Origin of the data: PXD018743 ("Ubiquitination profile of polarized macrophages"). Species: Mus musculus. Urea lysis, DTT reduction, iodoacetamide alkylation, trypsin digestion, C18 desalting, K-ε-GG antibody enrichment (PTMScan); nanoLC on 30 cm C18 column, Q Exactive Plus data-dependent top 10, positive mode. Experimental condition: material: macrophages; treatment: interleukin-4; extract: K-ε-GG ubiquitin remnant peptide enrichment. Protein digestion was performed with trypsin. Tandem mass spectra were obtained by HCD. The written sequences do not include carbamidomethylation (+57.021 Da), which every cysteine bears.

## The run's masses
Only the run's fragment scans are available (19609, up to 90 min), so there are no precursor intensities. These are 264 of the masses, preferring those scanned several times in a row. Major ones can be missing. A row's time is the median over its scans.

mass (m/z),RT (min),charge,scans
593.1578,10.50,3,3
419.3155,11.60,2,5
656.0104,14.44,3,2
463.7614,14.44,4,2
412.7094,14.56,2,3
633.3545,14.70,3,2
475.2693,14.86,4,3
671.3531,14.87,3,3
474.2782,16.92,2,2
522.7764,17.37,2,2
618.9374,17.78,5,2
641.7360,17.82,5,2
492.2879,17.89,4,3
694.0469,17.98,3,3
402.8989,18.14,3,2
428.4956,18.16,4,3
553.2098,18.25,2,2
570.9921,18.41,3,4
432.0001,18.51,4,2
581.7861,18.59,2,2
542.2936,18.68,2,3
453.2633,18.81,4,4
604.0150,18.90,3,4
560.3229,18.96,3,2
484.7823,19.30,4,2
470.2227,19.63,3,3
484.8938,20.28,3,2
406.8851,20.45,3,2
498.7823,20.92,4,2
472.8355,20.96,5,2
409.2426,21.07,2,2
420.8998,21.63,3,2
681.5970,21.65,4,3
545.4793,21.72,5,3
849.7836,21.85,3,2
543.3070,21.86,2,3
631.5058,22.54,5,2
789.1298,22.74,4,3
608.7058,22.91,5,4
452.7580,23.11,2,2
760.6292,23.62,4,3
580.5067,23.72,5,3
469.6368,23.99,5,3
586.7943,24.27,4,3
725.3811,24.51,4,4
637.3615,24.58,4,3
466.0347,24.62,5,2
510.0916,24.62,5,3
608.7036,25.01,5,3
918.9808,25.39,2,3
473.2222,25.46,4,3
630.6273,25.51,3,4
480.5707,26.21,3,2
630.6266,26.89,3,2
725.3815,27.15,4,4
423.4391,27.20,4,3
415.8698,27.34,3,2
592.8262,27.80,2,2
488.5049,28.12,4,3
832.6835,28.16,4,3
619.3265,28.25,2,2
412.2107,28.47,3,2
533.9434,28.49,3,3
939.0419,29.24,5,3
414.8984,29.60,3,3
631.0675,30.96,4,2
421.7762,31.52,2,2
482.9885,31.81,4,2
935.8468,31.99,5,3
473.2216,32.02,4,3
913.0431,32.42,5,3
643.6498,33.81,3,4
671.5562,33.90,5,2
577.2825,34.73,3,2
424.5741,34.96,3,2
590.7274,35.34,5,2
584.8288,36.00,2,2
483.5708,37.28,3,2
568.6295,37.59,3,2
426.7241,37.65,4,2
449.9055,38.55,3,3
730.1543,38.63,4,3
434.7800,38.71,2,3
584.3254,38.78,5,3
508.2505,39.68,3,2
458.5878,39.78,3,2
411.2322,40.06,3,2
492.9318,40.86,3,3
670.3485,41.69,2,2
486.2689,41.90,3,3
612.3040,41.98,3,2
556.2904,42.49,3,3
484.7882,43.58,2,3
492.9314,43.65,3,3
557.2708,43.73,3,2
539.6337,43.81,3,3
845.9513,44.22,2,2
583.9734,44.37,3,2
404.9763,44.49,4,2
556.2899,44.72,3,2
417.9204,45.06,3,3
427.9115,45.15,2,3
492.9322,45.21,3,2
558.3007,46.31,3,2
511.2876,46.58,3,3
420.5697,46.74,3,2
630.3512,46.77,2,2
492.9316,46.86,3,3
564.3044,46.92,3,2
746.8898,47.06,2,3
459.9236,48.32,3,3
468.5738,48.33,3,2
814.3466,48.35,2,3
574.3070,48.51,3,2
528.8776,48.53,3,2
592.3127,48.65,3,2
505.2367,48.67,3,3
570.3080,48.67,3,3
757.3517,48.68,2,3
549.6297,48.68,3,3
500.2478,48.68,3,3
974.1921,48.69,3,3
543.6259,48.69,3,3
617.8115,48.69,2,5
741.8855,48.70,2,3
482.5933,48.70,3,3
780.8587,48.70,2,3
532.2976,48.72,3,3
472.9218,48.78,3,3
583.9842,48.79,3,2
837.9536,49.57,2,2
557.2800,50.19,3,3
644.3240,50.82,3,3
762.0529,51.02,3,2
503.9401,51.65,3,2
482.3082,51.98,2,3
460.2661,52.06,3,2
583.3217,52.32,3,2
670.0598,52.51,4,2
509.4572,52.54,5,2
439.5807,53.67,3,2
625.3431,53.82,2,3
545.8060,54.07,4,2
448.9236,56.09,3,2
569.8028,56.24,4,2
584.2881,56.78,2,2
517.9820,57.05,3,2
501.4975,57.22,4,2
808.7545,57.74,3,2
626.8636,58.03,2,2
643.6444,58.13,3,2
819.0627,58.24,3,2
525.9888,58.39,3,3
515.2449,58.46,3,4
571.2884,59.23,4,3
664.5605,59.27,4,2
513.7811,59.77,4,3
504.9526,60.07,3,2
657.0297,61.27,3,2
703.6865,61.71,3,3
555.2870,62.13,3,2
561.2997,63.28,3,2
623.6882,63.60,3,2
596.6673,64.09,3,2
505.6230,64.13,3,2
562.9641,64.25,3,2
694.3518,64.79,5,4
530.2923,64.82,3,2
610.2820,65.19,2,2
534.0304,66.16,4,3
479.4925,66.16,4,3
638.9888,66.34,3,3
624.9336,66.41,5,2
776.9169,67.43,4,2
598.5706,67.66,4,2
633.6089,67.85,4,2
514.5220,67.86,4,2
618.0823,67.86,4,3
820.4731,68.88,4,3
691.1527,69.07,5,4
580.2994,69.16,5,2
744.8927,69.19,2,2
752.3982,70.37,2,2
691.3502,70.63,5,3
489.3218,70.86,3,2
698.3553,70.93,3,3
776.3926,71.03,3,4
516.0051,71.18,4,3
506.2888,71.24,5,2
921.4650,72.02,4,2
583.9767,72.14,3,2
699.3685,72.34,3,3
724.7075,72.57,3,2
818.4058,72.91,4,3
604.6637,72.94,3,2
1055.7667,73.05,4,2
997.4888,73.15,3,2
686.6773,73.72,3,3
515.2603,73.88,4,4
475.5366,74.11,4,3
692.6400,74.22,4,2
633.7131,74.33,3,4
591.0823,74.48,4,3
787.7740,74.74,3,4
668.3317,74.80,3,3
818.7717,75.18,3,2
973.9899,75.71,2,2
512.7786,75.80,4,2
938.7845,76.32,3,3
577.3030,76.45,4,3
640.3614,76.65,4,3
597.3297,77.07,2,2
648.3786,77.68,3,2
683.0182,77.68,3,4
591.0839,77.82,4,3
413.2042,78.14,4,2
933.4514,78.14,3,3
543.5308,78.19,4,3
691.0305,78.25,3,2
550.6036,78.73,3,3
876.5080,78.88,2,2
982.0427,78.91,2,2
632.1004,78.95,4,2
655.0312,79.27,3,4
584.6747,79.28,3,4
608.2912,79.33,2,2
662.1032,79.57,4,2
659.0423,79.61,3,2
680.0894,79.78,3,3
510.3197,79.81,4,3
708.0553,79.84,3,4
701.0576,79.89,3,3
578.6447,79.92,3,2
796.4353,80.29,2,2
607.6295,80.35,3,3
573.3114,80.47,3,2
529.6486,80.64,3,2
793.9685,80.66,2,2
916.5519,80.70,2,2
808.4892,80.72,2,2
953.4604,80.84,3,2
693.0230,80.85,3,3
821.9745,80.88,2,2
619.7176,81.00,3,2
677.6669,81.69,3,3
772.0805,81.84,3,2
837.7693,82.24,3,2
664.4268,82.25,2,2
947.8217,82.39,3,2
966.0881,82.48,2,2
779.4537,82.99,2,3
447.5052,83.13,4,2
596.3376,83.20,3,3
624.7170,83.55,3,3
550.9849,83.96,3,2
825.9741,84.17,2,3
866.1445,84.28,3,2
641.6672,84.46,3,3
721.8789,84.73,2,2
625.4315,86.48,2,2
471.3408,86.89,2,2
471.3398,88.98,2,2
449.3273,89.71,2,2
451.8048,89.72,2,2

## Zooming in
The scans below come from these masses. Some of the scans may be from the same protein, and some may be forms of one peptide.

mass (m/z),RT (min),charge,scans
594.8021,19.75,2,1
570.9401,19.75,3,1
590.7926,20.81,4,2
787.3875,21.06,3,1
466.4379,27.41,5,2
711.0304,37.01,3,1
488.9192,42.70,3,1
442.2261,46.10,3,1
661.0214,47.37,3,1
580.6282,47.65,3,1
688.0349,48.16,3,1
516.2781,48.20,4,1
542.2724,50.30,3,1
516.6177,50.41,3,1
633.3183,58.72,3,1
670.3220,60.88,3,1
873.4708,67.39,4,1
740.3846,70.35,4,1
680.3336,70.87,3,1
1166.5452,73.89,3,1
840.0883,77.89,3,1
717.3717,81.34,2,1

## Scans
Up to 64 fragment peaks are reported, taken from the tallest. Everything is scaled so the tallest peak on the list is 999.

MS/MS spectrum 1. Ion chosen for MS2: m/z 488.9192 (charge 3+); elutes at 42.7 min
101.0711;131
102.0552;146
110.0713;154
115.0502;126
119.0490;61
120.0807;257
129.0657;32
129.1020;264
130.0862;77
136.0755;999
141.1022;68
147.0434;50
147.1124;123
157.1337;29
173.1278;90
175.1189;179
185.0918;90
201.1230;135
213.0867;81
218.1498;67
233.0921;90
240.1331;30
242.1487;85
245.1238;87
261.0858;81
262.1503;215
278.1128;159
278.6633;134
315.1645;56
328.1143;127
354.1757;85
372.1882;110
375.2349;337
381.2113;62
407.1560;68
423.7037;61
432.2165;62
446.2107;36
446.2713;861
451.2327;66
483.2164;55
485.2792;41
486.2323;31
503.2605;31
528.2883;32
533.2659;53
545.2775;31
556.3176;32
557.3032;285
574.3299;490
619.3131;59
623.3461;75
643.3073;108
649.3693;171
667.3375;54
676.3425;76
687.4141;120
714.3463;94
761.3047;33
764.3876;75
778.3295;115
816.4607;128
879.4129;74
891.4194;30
Peaks accounted for: {"y1 +R": 175.1189, "y2 +S": 262.1503, "y3 +L": 375.2349, "y4 +A": 446.2713, "y5 +Q": 574.3299, "y6 +L": 687.4141, "y7 +E": 816.4607, "b2 +YN": 278.1128, "b3 +E": 407.1560, "b5 +K(gg)E": 778.3295, "b6 +L": 891.4194, "b6^2": 446.2107, "y2-NH3": 245.1238, "y5-H2O": 556.3176, "y5-NH3": 557.3032, "y5-H2O^2": 278.6633, "b2-NH3": 261.0858, "b5-NH3": 761.3047, "int LS-CO": 173.1278, "int LS": 201.1230, "int LQ": 242.1487, "int EK(gg)-H2O": 354.1757, "int EK(gg)": 372.1882, "int NEK(gg)": 486.2323, "Q immonium": 101.0711, "E immonium": 102.0552, "Y immonium": 136.0755}
Interpretation: YNEK(gg)ELQALSR
Probability correct: 99%
From: Pleckstrin homology domain-containing family J member 1 (Plekhj1, Q9D240)

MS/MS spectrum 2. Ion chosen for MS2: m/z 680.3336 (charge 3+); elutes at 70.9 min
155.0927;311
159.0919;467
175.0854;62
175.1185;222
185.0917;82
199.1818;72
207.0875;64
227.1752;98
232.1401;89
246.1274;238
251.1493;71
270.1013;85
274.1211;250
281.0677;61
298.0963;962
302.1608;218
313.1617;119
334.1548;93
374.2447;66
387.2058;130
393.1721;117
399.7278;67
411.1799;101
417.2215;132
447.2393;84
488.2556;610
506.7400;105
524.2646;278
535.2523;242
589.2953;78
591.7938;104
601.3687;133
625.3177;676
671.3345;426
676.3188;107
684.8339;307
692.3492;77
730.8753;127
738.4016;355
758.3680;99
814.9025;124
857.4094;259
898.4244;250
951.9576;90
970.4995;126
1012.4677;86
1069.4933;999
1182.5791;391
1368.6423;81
Peaks accounted for: {"y1 +R": 175.1185, "y2 +G": 232.1401, "y4 +NA": 417.2215, "y5 +A": 488.2556, "y6 +H": 625.3177, "y6^2": 313.1617, "y7 +L": 738.4016, "y8 +C": 898.4244, "y9 +N": 1012.4677, "y9^2": 506.7400, "y10 +G": 1069.4933, "y10^2": 535.2523, "y11 +L": 1182.5791, "y11^2": 591.7938, "y12 +W": 1368.6423, "y12^2": 684.8339, "y13^2 +F": 758.3680, "y14^2 +L": 814.9025, "b2 +HC": 298.0963, "b3 +I": 411.1799, "b4 +L": 524.2646, "b5 +F": 671.3345, "b6 +W": 857.4094, "b7 +L": 970.4995, "y12-NH3^2": 676.3188, "b3-H2O": 393.1721, "a2": 270.1013, "int IL-CO": 199.1818, "int IL": 227.1752, "int CI-CO": 246.1274, "int LH": 251.1493, "int CI": 274.1211, "int FW": 334.1548, "int ILF": 374.2447, "int CIL": 387.2058, "int LFW": 447.2393, "W immonium": 159.0919}
Interpretation: HCILFWLGNCLHANAGR
Probability correct: 99%
From: Ubiquitin conjugation factor E4 A (Ube4a, E9Q735)

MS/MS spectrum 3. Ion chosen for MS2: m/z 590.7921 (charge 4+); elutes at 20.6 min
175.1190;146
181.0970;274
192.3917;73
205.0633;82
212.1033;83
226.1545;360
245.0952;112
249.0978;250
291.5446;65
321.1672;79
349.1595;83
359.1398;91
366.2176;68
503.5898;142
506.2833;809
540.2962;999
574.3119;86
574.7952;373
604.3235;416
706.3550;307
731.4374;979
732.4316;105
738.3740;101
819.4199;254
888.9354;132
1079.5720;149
Peaks accounted for: {"y1 +R": 175.1190, "y4 +PPH": 506.2833, "y6 +PK": 731.4374, "y6^2": 366.2176, "y10": 1079.5720, "y10^2": 540.2962, "y12^2 +GA": 604.3235, "y14^2 +GM(ox)": 706.3550, "y15^3 +P": 503.5898, "y19^2": 888.9354, "b2 +M(ox)P": 245.0952, "b4 +GG": 359.1398, "b8": 738.3740, "b2-CH4SO": 181.0970, "p-CH4SO^4": 574.7952, "int GM(ox)": 205.0633, "int PGG": 212.1033, "int PK": 226.1545, "int PGGH": 349.1595, "int PGGHPK": 574.3119}
Interpretation: M(ox)PGGPKPGGGPGM(ox)GAPGGHPKPPHR
Probability correct: 90%
From: Splicing factor, proline- and glutamine-rich (Sfpq, Q8VIJ6)

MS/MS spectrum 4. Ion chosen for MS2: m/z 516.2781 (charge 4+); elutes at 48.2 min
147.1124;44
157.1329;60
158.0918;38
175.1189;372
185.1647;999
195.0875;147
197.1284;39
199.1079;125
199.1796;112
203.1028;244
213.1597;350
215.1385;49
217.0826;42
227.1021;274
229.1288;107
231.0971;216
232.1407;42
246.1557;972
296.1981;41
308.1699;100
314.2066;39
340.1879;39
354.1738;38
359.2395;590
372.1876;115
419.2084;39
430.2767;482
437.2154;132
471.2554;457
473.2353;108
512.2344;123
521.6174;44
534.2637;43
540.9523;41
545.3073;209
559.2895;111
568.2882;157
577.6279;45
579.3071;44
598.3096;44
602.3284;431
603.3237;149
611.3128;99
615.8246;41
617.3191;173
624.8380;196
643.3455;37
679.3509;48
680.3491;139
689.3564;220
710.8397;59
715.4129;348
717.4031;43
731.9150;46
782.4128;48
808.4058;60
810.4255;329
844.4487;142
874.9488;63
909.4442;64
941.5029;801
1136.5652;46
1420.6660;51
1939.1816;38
Peaks accounted for: {"y1 +R": 175.1189, "y2 +A": 246.1557, "y3 +I": 359.2395, "y4 +A": 430.2767, "y5 +D": 545.3073, "y6 +G": 602.3284, "y7 +I": 715.4129, "y8 +E": 844.4487, "y9 +P": 941.5029, "y9^2": 471.2554, "y12^2 +LGH": 624.8380, "y13^2 +E": 689.3564, "y14^2 +K(gg)": 810.4255, "y15^2 +E": 874.9488, "y16^3 +T": 617.3191, "b2 +VL": 213.1597, "b3 +T": 314.2066, "y1-NH3": 158.0918, "y2-NH3": 229.1288, "y11-H2O^2": 559.2895, "y13-H2O^2": 680.3491, "b3-H2O": 296.1981, "b14-NH3^2": 808.4058, "a2": 185.1647, "int GH": 195.0875, "int LT-H2O": 197.1284, "int PE-CO": 199.1079, "int TE-CO": 203.1028, "int LT": 215.1385, "int PE": 227.1021, "int TE": 231.0971, "int LGH": 308.1699, "int PEI": 340.1879, "int EK(gg)-H2O": 354.1738, "int EK(gg)": 372.1876, "int ELGH": 437.2154, "int TEK(gg)": 473.2353, "int PEIGD": 512.2344}
Interpretation: VLTEK(gg)ELGHPEIGDAIAR
Probability correct: 99%
From: Farnesyl pyrophosphate synthase (Fdps, Q920E5)

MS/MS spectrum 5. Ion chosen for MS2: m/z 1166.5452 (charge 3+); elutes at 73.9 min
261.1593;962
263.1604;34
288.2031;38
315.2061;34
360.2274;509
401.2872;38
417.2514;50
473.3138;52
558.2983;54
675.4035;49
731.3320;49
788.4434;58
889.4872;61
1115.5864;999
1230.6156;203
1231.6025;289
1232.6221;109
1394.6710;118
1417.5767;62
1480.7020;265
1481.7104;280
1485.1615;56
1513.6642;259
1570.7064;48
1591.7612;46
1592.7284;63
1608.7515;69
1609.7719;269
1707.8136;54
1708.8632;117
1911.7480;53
Peaks accounted for: {"y2 +LR": 288.2031, "y3 +L": 401.2872, "y6 +NSW": 788.4434, "y7 +T": 889.4872, "y9 +PE": 1115.5864, "y9^2": 558.2983, "y10 +D": 1230.6156, "y12 +SY": 1480.7020, "y13 +Q": 1608.7515, "y14 +V": 1707.8136, "b2 +LF": 261.1593, "b3 +V": 360.2274, "b4 +I": 473.3138, "y13-NH3": 1591.7612, "int FVIG": 417.2514, "y12 isotope": 1481.7104}
Interpretation: LFVIGGGPDDNTCSDK(gg)VQSYDPETNSWLLR
Probability correct: 90%
From: Kelch-like protein 24 (Klhl24, Q8BRG6)

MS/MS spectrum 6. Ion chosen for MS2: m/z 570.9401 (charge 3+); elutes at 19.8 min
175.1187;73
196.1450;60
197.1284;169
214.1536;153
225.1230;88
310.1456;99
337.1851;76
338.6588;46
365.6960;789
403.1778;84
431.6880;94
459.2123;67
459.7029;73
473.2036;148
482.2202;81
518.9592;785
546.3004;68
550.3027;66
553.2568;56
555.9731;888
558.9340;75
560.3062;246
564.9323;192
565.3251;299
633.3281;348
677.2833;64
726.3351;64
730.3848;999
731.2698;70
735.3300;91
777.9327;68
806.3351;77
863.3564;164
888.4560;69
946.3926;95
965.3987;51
Peaks accounted for: {"y1 +R": 175.1187, "y3 +K(gg)E": 546.3004, "y4 +S": 633.3281, "y5 +P": 730.3848, "y5^2": 365.6960, "y7 +GT": 888.4560, "y12^2": 735.3300, "y12-H2O^2": 726.3351, "b2-NH3": 225.1230, "b4-H2O": 482.2202, "b5-H2O^2": 310.1456, "b6-NH3": 677.2833, "b6-H2O^2": 338.6588, "b7-NH3": 806.3351, "b7-H2O^2": 403.1778, "b8-NH3": 863.3564, "b8-H2O^2": 431.6880, "a2": 214.1536, "p-H2O^3": 564.9323}
Interpretation: QLEEHGEGTPSK(gg)ER
Probability correct: 90%
From: 28S rRNA (cytosine-C(5))-methyltransferase (Nsun5, Q8K4F6)

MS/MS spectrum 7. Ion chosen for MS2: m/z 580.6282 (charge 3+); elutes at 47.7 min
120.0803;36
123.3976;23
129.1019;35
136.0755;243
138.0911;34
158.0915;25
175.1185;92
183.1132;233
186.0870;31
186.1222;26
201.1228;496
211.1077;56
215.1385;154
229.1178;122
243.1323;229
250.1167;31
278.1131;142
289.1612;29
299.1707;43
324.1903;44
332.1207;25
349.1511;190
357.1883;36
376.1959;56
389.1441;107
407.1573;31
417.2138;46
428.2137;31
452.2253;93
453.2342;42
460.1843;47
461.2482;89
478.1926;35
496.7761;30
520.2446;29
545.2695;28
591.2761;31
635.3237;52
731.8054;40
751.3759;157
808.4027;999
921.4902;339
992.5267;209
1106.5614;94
Peaks accounted for: {"y1 +R": 175.1185, "y2 +N": 289.1612, "y3 +Y": 452.2253, "y5^2 +GK(gg)": 376.1959, "y6 +G": 808.4027, "y7 +L": 921.4902, "y7^2": 461.2482, "y8 +A": 992.5267, "y9 +N": 1106.5614, "y10^2 +Y": 635.3237, "b2 +EV": 229.1178, "y1-NH3": 158.0915, "y9-NH3^2": 545.2695, "b2-H2O": 211.1077, "b3-H2O": 324.1903, "b4-H2O": 453.2342, "a2": 201.1228, "int NA": 186.0870, "int LE-CO": 215.1385, "int LE": 243.1323, "int YN-CO": 250.1167, "int YN": 278.1131, "int NAL": 299.1707, "int YNA": 349.1511, "int GGK(gg)": 357.1883, "int EYN-H2O": 389.1441, "int EYN": 407.1573, "int EYNA": 478.1926, "Y immonium": 136.0755}
Interpretation: EVLEYNALGGK(gg)YNR
Probability correct: 99%
From: Farnesyl pyrophosphate synthase (Fdps, Q920E5)

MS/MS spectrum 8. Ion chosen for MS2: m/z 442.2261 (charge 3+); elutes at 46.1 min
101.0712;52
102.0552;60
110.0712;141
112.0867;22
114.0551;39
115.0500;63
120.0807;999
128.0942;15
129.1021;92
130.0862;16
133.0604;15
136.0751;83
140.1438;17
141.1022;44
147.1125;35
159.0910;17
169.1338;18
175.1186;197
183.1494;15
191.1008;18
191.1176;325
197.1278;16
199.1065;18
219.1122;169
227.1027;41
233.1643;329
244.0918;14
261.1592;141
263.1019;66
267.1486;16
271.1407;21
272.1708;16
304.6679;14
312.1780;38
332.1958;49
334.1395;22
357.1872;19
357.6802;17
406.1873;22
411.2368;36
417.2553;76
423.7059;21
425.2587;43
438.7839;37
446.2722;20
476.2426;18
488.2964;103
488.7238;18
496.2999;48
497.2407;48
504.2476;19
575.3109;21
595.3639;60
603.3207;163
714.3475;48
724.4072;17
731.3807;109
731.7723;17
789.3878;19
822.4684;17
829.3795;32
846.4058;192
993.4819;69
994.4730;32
Peaks accounted for: {"y1 +R": 175.1186, "y2 +K(gg)": 417.2553, "y3 +A": 488.2964, "y4 +D": 603.3207, "y5 +Q": 731.3807, "y6 +D": 846.4058, "y6^2": 423.7059, "y7 +F": 993.4819, "y7^2": 497.2407, "b2 +IF": 261.1592, "b3 +A": 332.1958, "y5-NH3": 714.3475, "y5-H2O^2": 357.1872, "y5-NH3^2": 357.6802, "y6-NH3": 829.3795, "y7-NH3^2": 488.7238, "a2": 233.1643, "int FA-CO": 191.1176, "int FA": 219.1122, "int DQ": 244.0918, "int FD": 263.1019, "int AFD": 334.1395, "Q immonium": 101.0712, "R-NH3 immonium": 112.0867, "F immonium": 120.0807}
Interpretation: IFAFDQDAK(gg)R
Probability correct: 99%
From: 28S rRNA (cytosine-C(5))-methyltransferase (Nsun5, Q8K4F6)

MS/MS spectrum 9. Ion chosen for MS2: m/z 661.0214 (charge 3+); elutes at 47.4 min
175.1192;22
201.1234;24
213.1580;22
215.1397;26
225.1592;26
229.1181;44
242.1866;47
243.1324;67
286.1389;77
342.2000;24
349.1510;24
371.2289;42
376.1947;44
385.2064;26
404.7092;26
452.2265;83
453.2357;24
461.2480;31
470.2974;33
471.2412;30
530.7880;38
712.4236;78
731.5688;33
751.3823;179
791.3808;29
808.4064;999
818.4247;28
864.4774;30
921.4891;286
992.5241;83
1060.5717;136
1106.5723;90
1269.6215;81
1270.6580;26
Against scan 7, this peptide measures about 241.18 Da heavier. Shared peaks include that scan's y1, y3, y5^2, y6, y7, y7^2, y8 and y9. Moved by the same mass: scan 7's b2 to 470.2974 (b4 here).
Peaks accounted for: {"y1 +R": 175.1192, "y3 +YN": 452.2265, "y5 +GK(gg)": 751.3823, "y5^2": 376.1947, "y6 +G": 808.4064, "y6^2": 404.7092, "y7 +L": 921.4891, "y7^2": 461.2480, "y8 +A": 992.5241, "y9 +N": 1106.5723, "y10 +Y": 1269.6215, "b2 +LK": 242.1866, "b3 +E": 371.2289, "b4 +V": 470.2974, "b6 +LE": 712.4236, "b9 +YNA": 1060.5717, "b9^2": 530.7880, "y6-NH3": 791.3808, "b2-NH3": 225.1592, "b12-NH3": 1270.6580, "int EV-CO": 201.1234, "int VL": 213.1580, "int LE-CO": 215.1397, "int EV": 229.1181, "int LE": 243.1324, "int EVL": 342.2000, "int YNA": 349.1510, "int EVLE": 471.2412}
Interpretation: LKEVLEYNALGGK(gg)YNR
Probability correct: 99%
From: Farnesyl pyrophosphate synthase (Fdps, Q920E5)

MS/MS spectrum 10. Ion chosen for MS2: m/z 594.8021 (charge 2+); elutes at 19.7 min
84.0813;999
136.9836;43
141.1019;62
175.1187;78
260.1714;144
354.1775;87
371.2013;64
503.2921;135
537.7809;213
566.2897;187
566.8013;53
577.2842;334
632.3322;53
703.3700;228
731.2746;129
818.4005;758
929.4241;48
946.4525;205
Peaks accounted for: {"y1 +R": 175.1187, "y4 +SLQ": 503.2921, "y5 +E": 632.3322, "y6 +A": 703.3700, "y7 +D": 818.4005, "y8 +Q": 946.4525, "b2 +K(gg)Q": 371.2013, "y8-NH3": 929.4241, "b2-NH3": 354.1775}
Interpretation: K(gg)QDAESLQR
Probability correct: 99%
From: Farnesyl pyrophosphate synthase (Fdps, Q920E5)

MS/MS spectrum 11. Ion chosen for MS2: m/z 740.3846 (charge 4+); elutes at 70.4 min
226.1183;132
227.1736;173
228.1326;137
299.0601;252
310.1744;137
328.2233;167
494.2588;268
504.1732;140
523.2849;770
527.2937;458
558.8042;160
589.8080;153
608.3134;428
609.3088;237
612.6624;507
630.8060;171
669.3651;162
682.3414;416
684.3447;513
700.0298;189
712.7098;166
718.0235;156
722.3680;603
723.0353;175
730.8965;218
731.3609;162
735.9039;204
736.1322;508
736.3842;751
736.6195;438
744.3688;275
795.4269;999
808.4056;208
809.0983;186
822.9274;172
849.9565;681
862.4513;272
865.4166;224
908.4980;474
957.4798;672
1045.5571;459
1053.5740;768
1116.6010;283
Peaks accounted for: {"y2 +YK": 310.1744, "y4 +PS": 494.2588, "y6 +TS": 682.3414, "y7 +L": 795.4269, "y8 +L": 908.4980, "y9 +H": 1045.5571, "y9^2": 523.2849, "y10 +A": 1116.6010, "y10^2": 558.8042, "y13^2 +QNI": 736.3842, "y16^2 +GAV": 849.9565, "y17^3 +H": 612.6624, "b8": 862.4513, "b11^2 +FNH": 630.8060, "b14^2 +GAV": 744.3688, "b15^2 +Q": 808.4056, "b16^2 +N": 865.4166, "b18^2 +IA": 957.4798, "b19^3 +H": 684.3447, "p-NH3^4": 736.1322, "int IL": 227.1736, "int VQ": 228.1326, "int TIL": 328.2233}
Interpretation: GPDHQTILFNHGAVQNIAHLLTSPSYK
Probability correct: 99%
From: Armadillo repeat-containing protein 8 (Armc8, Q9DBR3)

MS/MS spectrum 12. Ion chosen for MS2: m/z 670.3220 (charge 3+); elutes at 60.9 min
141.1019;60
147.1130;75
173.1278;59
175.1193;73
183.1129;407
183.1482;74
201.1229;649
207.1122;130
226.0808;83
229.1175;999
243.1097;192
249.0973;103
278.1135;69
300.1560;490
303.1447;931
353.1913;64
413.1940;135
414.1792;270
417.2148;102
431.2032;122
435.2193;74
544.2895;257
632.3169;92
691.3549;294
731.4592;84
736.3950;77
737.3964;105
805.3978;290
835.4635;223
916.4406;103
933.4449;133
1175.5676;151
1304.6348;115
Peaks accounted for: {"y2 +HF": 303.1447, "y3 +Q": 431.2032, "y4 +I": 544.2895, "y5 +F": 691.3549, "y6 +N": 805.3978, "y9 +EK(gg)Q": 1304.6348, "b2 +LD": 229.1175, "b3 +A": 300.1560, "y3-H2O": 413.1940, "y3-NH3": 414.1792, "a2": 201.1229, "int NQ": 243.1097, "int YN": 278.1135, "int K(gg)QNF": 632.3169}
Interpretation: LDAYNQEK(gg)QNFIQHF
Probability correct: 99%
From: Farnesyl pyrophosphate synthase (Fdps, Q920E5)

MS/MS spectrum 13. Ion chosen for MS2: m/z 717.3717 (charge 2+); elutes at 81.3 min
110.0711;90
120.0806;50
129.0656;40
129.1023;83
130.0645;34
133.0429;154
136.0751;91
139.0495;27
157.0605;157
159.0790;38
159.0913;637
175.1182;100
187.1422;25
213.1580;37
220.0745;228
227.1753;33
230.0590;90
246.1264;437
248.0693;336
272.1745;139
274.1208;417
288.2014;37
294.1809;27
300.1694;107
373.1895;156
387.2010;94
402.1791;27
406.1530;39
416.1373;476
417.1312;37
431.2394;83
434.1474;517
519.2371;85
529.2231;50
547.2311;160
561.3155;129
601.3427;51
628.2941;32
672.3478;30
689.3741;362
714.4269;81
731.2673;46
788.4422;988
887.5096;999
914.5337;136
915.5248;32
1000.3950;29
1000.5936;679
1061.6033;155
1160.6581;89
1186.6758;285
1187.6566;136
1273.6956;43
Peaks accounted for: {"y1 +R": 175.1182, "y2 +L": 288.2014, "y4 +CL": 561.3155, "y5 +Q": 689.3741, "y6 +V": 788.4422, "y7 +V": 887.5096, "y8 +L": 1000.5936, "y9 +W": 1186.6758, "y10 +S": 1273.6956, "b2 +CS": 248.0693, "b3 +W": 434.1474, "b4 +L": 547.2311, "y5-NH3": 672.3478, "b2-H2O": 230.0590, "b3-H2O": 416.1373, "b4-H2O": 529.2231, "b5-H2O": 628.2941, "a1": 133.0429, "a2": 220.0745, "a3": 406.1530, "a4": 519.2371, "int LV": 213.1580, "int LL": 227.1753, "int WL-CO": 272.1745, "int WL": 300.1694, "int SWL": 387.2010, "int QCL": 402.1791, "W immonium": 159.0913}
Interpretation: CSWLVVQCLLR
Probability correct: 99%
From: Farnesyl pyrophosphate synthase (Fdps, Q920E5)
Apparently also in the isolation window: CLVFSLIGLHFK (2+, m/z 717.40): b2 274.1208, y2 294.1809, b3 373.1895, y3 431.2394, y5 601.3427, y6 714.4269, y9 1061.6033

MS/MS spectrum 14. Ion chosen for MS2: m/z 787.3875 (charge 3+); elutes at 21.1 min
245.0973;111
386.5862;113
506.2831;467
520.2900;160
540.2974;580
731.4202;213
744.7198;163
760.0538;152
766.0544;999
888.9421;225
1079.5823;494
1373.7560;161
Same neutral mass as scan 3, in a different charge state and at about the same time. Shared peaks include scan 3's b2, y4, y6, y10, y10^2 and y19^2.
Peaks accounted for: {"y4": 506.2831, "y6 +PK": 731.4202, "y10": 1079.5823, "y10^2": 540.2974, "y19^2": 888.9421, "b2 +M(ox)P": 245.0973, "b6-CH4SO": 520.2900, "p-CH4SO^3": 766.0544}
Interpretation: M(ox)PGGPKPGGGPGM(ox)GAPGGHPKPPHR
Probability correct: 60%
From: Splicing factor, proline- and glutamine-rich (Sfpq, Q8VIJ6), if the peptide is right

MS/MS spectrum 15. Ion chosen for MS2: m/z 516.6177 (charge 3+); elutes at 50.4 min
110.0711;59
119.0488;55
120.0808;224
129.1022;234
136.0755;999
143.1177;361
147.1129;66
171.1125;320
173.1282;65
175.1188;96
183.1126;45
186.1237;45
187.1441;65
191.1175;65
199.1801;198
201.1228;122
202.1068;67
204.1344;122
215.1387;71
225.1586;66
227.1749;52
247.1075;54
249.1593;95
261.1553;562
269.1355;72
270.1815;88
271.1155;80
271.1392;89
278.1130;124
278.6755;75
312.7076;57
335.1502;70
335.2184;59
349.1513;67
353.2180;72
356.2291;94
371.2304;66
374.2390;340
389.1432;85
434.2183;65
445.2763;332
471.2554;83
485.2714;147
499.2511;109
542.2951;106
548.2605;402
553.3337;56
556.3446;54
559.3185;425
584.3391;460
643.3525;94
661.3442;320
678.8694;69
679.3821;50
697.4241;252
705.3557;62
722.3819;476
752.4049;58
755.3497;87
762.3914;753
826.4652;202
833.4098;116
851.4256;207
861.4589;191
Peaks accounted for: {"y1 +K": 147.1129, "y2 +G": 204.1344, "y3 +G": 261.1553, "y4 +L": 374.2390, "y5 +A": 445.2763, "y6 +N": 559.3185, "y7 +Y": 722.3819, "y8 +E": 851.4256, "b2 +LK(gg)": 356.2291, "b3 +E": 485.2714, "b4 +V": 584.3391, "b5 +L": 697.4241, "b6 +E": 826.4652, "y1-H2O": 129.1022, "y2-H2O": 186.1237, "y6-NH3": 542.2951, "y7-NH3": 705.3557, "y8-H2O": 833.4098, "a4": 556.3446, "int LG-CO": 143.1177, "int LG": 171.1125, "int YN": 278.1130, "int YNA": 349.1513, "int K(gg)EV": 471.2554, "Y immonium": 136.0755}
Interpretation: LK(gg)EVLEYNALGGK
Probability correct: 99%
From: Farnesyl pyrophosphate synthase (Fdps, Q920E5)

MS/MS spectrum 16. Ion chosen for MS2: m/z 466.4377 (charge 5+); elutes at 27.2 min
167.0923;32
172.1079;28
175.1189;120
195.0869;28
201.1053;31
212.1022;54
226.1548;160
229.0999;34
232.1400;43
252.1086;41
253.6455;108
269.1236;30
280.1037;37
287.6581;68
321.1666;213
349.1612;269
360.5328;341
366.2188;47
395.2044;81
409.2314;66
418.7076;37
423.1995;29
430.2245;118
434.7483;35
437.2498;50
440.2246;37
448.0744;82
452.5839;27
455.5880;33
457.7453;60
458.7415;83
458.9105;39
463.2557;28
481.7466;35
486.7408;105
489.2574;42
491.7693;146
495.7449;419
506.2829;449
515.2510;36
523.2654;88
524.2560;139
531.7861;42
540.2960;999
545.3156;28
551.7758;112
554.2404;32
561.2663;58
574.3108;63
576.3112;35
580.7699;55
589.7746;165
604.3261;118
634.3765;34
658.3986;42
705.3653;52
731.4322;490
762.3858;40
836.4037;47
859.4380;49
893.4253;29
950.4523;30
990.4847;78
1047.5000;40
Against scan 3, the neutral mass is about 31.99 Da lighter. The peaks in common include scan 3's y1, y4, y6, y6^2, y10^2 and y12^2.
Peaks accounted for: {"y1 +R": 175.1189, "y3 +PH": 409.2314, "y4 +P": 506.2829, "y4^2": 253.6455, "y5 +K": 634.3765, "y6 +P": 731.4322, "y6^2": 366.2188, "y7^2 +H": 434.7483, "y8^2 +G": 463.2557, "y9^2 +G": 491.7693, "y10^2 +P": 540.2960, "y10^3": 360.5328, "y12^2 +GA": 604.3261, "b2 +MP": 229.0999, "b10": 836.4037, "b10^2": 418.7076, "b12 +PG": 990.4847, "b12^2": 495.7449, "b13^2 +M": 561.2663, "b14^2 +G": 589.7746, "y4-NH3": 489.2574, "y10-NH3^2": 531.7861, "b12-H2O^2": 486.7408, "b14-H2O^2": 580.7699, "a2": 201.1053, "int GH-CO": 167.0923, "int GH": 195.0869, "int PGG": 212.1022, "int PK": 226.1548, "int GGH": 252.1086, "int PGGG": 269.1236, "int PGGH": 349.1612, "int PGGGPG": 423.1995, "int PGGPK": 437.2498, "int PGGHPK": 574.3108}
Interpretation: MPGGPKPGGGPGMGAPGGHPKPPHR
Probability correct: 99%
From: Splicing factor, proline- and glutamine-rich (Sfpq, Q8VIJ6)

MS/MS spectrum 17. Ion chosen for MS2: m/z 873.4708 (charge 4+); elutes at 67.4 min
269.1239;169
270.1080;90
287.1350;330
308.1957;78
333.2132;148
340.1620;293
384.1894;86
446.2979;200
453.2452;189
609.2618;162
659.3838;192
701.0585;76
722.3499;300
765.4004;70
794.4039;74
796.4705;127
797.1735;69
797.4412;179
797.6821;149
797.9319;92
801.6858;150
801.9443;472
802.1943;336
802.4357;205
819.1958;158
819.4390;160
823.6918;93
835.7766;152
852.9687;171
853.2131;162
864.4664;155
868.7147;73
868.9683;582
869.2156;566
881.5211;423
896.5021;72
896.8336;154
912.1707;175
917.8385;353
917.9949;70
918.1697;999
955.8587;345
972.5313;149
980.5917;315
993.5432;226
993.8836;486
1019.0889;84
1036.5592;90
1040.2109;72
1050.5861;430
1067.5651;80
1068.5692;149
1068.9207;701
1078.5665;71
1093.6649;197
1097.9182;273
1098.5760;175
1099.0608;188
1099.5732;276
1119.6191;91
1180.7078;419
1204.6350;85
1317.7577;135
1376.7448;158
Peaks accounted for: -
Interpretation: unassigned
A peptide near this m/z would explain some peaks: QASPQNLGSSGLLHPQM(ox)SPLLHSLVGQHILSVK (4+, m/z 873.22): b3 287.1350, y3 333.2132, b4 384.1894, y4 446.2979, y8 881.5211, y9 980.5917, y11 1180.7078, y12 1317.7577

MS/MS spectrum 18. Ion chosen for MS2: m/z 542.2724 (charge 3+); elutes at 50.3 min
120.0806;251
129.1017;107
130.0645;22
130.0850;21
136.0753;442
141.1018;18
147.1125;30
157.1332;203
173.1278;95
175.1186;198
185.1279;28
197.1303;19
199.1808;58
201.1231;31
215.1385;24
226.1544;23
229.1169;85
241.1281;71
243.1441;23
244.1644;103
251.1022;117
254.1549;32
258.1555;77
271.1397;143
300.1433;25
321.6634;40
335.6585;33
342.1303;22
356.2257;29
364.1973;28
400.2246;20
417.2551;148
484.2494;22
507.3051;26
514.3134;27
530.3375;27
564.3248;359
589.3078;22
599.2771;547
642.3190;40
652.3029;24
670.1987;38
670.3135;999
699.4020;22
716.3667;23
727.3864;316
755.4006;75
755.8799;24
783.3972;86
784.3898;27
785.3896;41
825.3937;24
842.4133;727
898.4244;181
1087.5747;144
Peaks accounted for: {"y1 +R": 175.1186, "y2 +K(gg)": 417.2551, "y3 +F": 564.3248, "y4 +Y": 727.3864, "y4^2": 364.1973, "y5 +D": 842.4133, "b2 +TR": 258.1555, "b4 +PE": 484.2494, "b5 +D": 599.2771, "b5^2": 300.1433, "b6 +A": 670.3135, "b6^2": 335.6585, "b7 +I": 783.3972, "b8 +D": 898.4244, "y5-NH3": 825.3937, "b2-NH3": 241.1281, "b6-H2O": 652.3029, "a6": 642.3190, "a7": 755.4006, "int AI-CO": 157.1332, "int AI": 185.1279, "int ID-CO": 201.1231, "int ID": 229.1169, "int PED": 342.1303, "F immonium": 120.0806, "Y immonium": 136.0753}
Interpretation: TRPEDAIDYFK(gg)R
Probability correct: 99%
From: 28S rRNA (cytosine-C(5))-methyltransferase (Nsun5, Q8K4F6)

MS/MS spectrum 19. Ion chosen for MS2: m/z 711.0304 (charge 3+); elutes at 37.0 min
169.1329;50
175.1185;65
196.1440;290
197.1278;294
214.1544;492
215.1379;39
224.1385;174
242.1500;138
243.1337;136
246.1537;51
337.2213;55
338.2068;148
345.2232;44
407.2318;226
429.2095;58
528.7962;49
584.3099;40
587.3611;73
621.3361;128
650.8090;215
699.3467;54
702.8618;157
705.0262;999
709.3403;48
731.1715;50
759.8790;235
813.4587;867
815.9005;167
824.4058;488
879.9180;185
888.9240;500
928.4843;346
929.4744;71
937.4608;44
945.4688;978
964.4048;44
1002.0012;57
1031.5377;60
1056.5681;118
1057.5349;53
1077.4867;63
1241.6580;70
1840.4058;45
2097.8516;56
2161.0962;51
Peaks accounted for: {"y1 +R": 175.1185, "y2 +A": 246.1537, "y3 +V": 345.2232, "y4 +K(gg)": 587.3611, "y6 +PE": 813.4587, "y6^2": 407.2318, "y7 +D": 928.4843, "y8 +K": 1056.5681, "y8^2": 528.7962, "y10 +GQ": 1241.6580, "y10^2": 621.3361, "y11^2 +Y": 702.8618, "y12^2 +N": 759.8790, "y13^2 +E": 824.4058, "y14^2 +E": 888.9240, "y15^2 +L": 945.4688, "y16^2 +I": 1002.0012, "b2 +QI": 242.1500, "y9-NH3^2": 584.3099, "y13-NH3^2": 815.9005, "y14-H2O^2": 879.9180, "b2-H2O": 224.1385, "b3-H2O": 337.2213, "b3-NH3": 338.2068, "b6-H2O": 709.3403, "b11-H2O^2": 650.8090, "b12-H2O^2": 699.3467, "a2": 214.1544, "p-H2O^3": 705.0262, "int LE-CO": 215.1379, "int LE": 243.1337, "int GQKD": 429.2095}
Interpretation: QILEENYGQKDPEK(gg)VAR
Probability correct: 99%
From: Farnesyl pyrophosphate synthase (Fdps, Q920E5)

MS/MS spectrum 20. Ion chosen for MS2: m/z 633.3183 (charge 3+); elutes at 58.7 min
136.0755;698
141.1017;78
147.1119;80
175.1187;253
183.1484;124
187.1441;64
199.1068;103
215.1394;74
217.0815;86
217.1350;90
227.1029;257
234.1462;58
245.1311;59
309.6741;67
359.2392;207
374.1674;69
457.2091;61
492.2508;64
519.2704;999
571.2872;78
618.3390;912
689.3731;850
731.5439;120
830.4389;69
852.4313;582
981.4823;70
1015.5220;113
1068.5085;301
Peaks accounted for: {"y1 +R": 175.1187, "y3 +AL": 359.2392, "y4 +C": 519.2704, "y5 +V": 618.3390, "y5^2": 309.6741, "y6 +A": 689.3731, "y7 +Y": 852.4313, "y8 +E": 981.4823, "y9 +S": 1068.5085, "b6": 830.4389, "a2": 183.1484, "int PE-CO": 199.1068, "int SE": 217.0815, "int PE": 227.1029, "int PEF": 374.1674, "Y immonium": 136.0755}
Interpretation: LPEFTK(gg)SEYAVCALR
Probability correct: 99%
From: Kelch-like protein 24 (Klhl24, Q8BRG6)

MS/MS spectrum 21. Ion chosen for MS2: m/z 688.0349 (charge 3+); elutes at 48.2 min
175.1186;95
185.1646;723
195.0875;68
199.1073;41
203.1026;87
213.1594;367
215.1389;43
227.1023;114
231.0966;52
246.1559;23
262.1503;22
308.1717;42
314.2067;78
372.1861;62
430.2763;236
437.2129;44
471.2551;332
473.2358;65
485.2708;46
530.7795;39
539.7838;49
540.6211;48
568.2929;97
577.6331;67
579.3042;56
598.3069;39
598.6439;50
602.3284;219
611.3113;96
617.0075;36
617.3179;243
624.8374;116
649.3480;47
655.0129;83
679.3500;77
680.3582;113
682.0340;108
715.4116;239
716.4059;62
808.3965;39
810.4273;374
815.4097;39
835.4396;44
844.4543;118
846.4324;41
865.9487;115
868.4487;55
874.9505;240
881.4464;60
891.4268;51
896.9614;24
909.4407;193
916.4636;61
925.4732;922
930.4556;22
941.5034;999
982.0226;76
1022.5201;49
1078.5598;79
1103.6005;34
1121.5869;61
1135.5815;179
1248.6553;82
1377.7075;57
The same neutral mass as scan 4, in a different charge state and at about the same time. The peaks in common include scan 4's y7, y8, y9, y9^2, y12^2, y14^2, y15^2 and y16^3.
Peaks accounted for: {"y1 +R": 175.1186, "y2 +A": 246.1559, "y4 +AI": 430.2763, "y6 +GD": 602.3284, "y7 +I": 715.4116, "y8 +E": 844.4543, "y9 +P": 941.5034, "y9^2": 471.2551, "y10 +H": 1078.5598, "y10^2": 539.7838, "y11 +G": 1135.5815, "y11^2": 568.2929, "y12 +L": 1248.6553, "y12^2": 624.8374, "y13 +E": 1377.7075, "y14^2 +K(gg)": 810.4273, "y15^2 +E": 874.9505, "y16^2 +T": 925.4732, "y16^3": 617.3179, "y17^2 +L": 982.0226, "y17^3": 655.0129, "b2 +VL": 213.1594, "b3 +T": 314.2067, "b9": 1121.5869, "y10-H2O^2": 530.7795, "y13-H2O^2": 680.3582, "y15-H2O^2": 865.9487, "y16-H2O^2": 916.4636, "b14-NH3^2": 808.3965, "a2": 185.1646, "p-H2O^3": 682.0340, "int GH": 195.0875, "int PE-CO": 199.1073, "int TE-CO": 203.1026, "int LT": 215.1389, "int PE": 227.1023, "int TE": 231.0966, "int LGH": 308.1717, "int EK(gg)": 372.1861, "int ELGH": 437.2129, "int TEK(gg)": 473.2358, "int K(gg)EL": 485.2708}
Interpretation: VLTEK(gg)ELGHPEIGDAIAR
Probability correct: 99%
From: Farnesyl pyrophosphate synthase (Fdps, Q920E5)

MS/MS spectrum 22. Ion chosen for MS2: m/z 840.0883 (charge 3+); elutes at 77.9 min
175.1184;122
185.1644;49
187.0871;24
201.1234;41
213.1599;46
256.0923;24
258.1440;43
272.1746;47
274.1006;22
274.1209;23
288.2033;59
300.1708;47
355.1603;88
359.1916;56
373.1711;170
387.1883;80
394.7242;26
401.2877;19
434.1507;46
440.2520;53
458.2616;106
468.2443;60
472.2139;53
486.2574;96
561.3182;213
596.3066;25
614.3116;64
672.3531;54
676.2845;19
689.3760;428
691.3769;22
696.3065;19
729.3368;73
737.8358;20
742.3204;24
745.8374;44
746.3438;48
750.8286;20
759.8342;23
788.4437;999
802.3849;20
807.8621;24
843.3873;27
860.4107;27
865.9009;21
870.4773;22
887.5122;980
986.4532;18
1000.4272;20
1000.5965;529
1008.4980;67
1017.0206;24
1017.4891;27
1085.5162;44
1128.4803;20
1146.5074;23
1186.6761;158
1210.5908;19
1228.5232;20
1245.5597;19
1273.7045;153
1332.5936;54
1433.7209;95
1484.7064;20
Compared with scan 13, this peptide measures about 1084.51 Da heavier. Recurring here: scan 13's y2, y4, y5, y6, y7, y8, y9 and y10. Shifted by that mass: scan 13's b2 to 1332.5936 (b11 here).
Peaks accounted for: {"y1 +R": 175.1184, "y2 +L": 288.2033, "y3 +L": 401.2877, "y4 +C": 561.3182, "y5 +Q": 689.3760, "y6 +V": 788.4437, "y6^2": 394.7242, "y7 +V": 887.5122, "y8 +L": 1000.5965, "y9 +W": 1186.6761, "y10 +S": 1273.7045, "y11 +C": 1433.7209, "y15^2": 1017.0206, "b3 +VGT": 258.1440, "b4 +D": 373.1711, "b5 +I": 486.2574, "b6 +Q": 614.3116, "b7 +D": 729.3368, "b8 +N": 843.3873, "b9 +K(gg)": 1085.5162, "b10 +C": 1245.5597, "b11 +S": 1332.5936, "b12^2 +W": 759.8342, "b14^2 +LV": 865.9009, "y5-NH3": 672.3531, "y7-NH3": 870.4773, "y15-NH3^2": 1008.4980, "b4-H2O": 355.1603, "b5-H2O": 468.2443, "b6-H2O": 596.3066, "b10-NH3": 1228.5232, "b12-H2O^2": 750.8286, "b13-NH3^2": 807.8621, "a5": 458.2616, "int LV-CO": 185.1644, "int LV": 213.1599, "int GTD-H2O": 256.0923, "int WL-CO": 272.1746, "int GTD": 274.1006, "int SW": 274.1209, "int WL": 300.1708, "int GTDI": 387.1883, "int CSW": 434.1507, "int DNK(gg)": 472.2139, "int K(gg)CSW": 676.2845}
Interpretation: VGTDIQDNK(gg)CSWLVVQCLLR
Probability correct: 99%
From: Farnesyl pyrophosphate synthase (Fdps, Q920E5)

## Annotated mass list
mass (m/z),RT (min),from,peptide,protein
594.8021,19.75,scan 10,K(gg)QDAESLQR,Fdps
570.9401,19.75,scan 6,QLEEHGEGTPSK(gg)ER,Nsun5
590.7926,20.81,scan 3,M(ox)PGGPKPGGGPGM(ox)GAPGGHPKPPHR,Sfpq
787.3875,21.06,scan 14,M(ox)PGGPKPGGGPGM(ox)GAPGGHPKPPHR (uncertain),"Sfpq, if the peptide is right"
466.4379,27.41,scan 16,MPGGPKPGGGPGMGAPGGHPKPPHR,Sfpq
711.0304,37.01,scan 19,QILEENYGQKDPEK(gg)VAR,Fdps
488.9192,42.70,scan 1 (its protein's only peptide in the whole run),YNEK(gg)ELQALSR,Plekhj1 (rests on one peptide)
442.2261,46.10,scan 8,IFAFDQDAK(gg)R,Nsun5
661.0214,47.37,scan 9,LKEVLEYNALGGK(gg)YNR,Fdps
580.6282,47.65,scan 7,EVLEYNALGGK(gg)YNR,Fdps
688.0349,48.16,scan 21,VLTEK(gg)ELGHPEIGDAIAR,Fdps
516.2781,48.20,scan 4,VLTEK(gg)ELGHPEIGDAIAR,Fdps
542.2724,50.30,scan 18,TRPEDAIDYFK(gg)R,Nsun5
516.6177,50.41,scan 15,LK(gg)EVLEYNALGGK,Fdps
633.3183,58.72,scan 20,LPEFTK(gg)SEYAVCALR,Klhl24
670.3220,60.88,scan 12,LDAYNQEK(gg)QNFIQHF,Fdps
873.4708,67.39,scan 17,unknown,-
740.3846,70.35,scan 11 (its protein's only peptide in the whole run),GPDHQTILFNHGAVQNIAHLLTSPSYK,Armc8 (rests on one peptide)
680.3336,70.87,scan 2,HCILFWLGNCLHANAGR,Ube4a
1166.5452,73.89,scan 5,LFVIGGGPDDNTCSDK(gg)VQSYDPETNSWLLR,Klhl24
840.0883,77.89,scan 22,VGTDIQDNK(gg)CSWLVVQCLLR,Fdps
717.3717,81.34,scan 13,CSWLVVQCLLR,Fdps

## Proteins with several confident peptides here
- Scans 4, 7, 9, 10, 12, 13, 15, 19, 21 and 22: 9 peptides of Farnesyl pyrophosphate synthase (Fdps, Q920E5). These scans cover residues 7-21, 27-60, 76-84, 258-277 and 284-300 of its 353 residues.
- Scans 5 and 20: 2 peptides of Kelch-like protein 24 (Klhl24, Q8BRG6). These scans cover residues 348-362 and 456-485 of its 600 residues.
- Scans 6, 8 and 18: 3 peptides of 28S rRNA (cytosine-C(5))-methyltransferase (Nsun5, Q8K4F6). These scans cover residues 145-156, 254-263 and 317-330 of its 465 residues.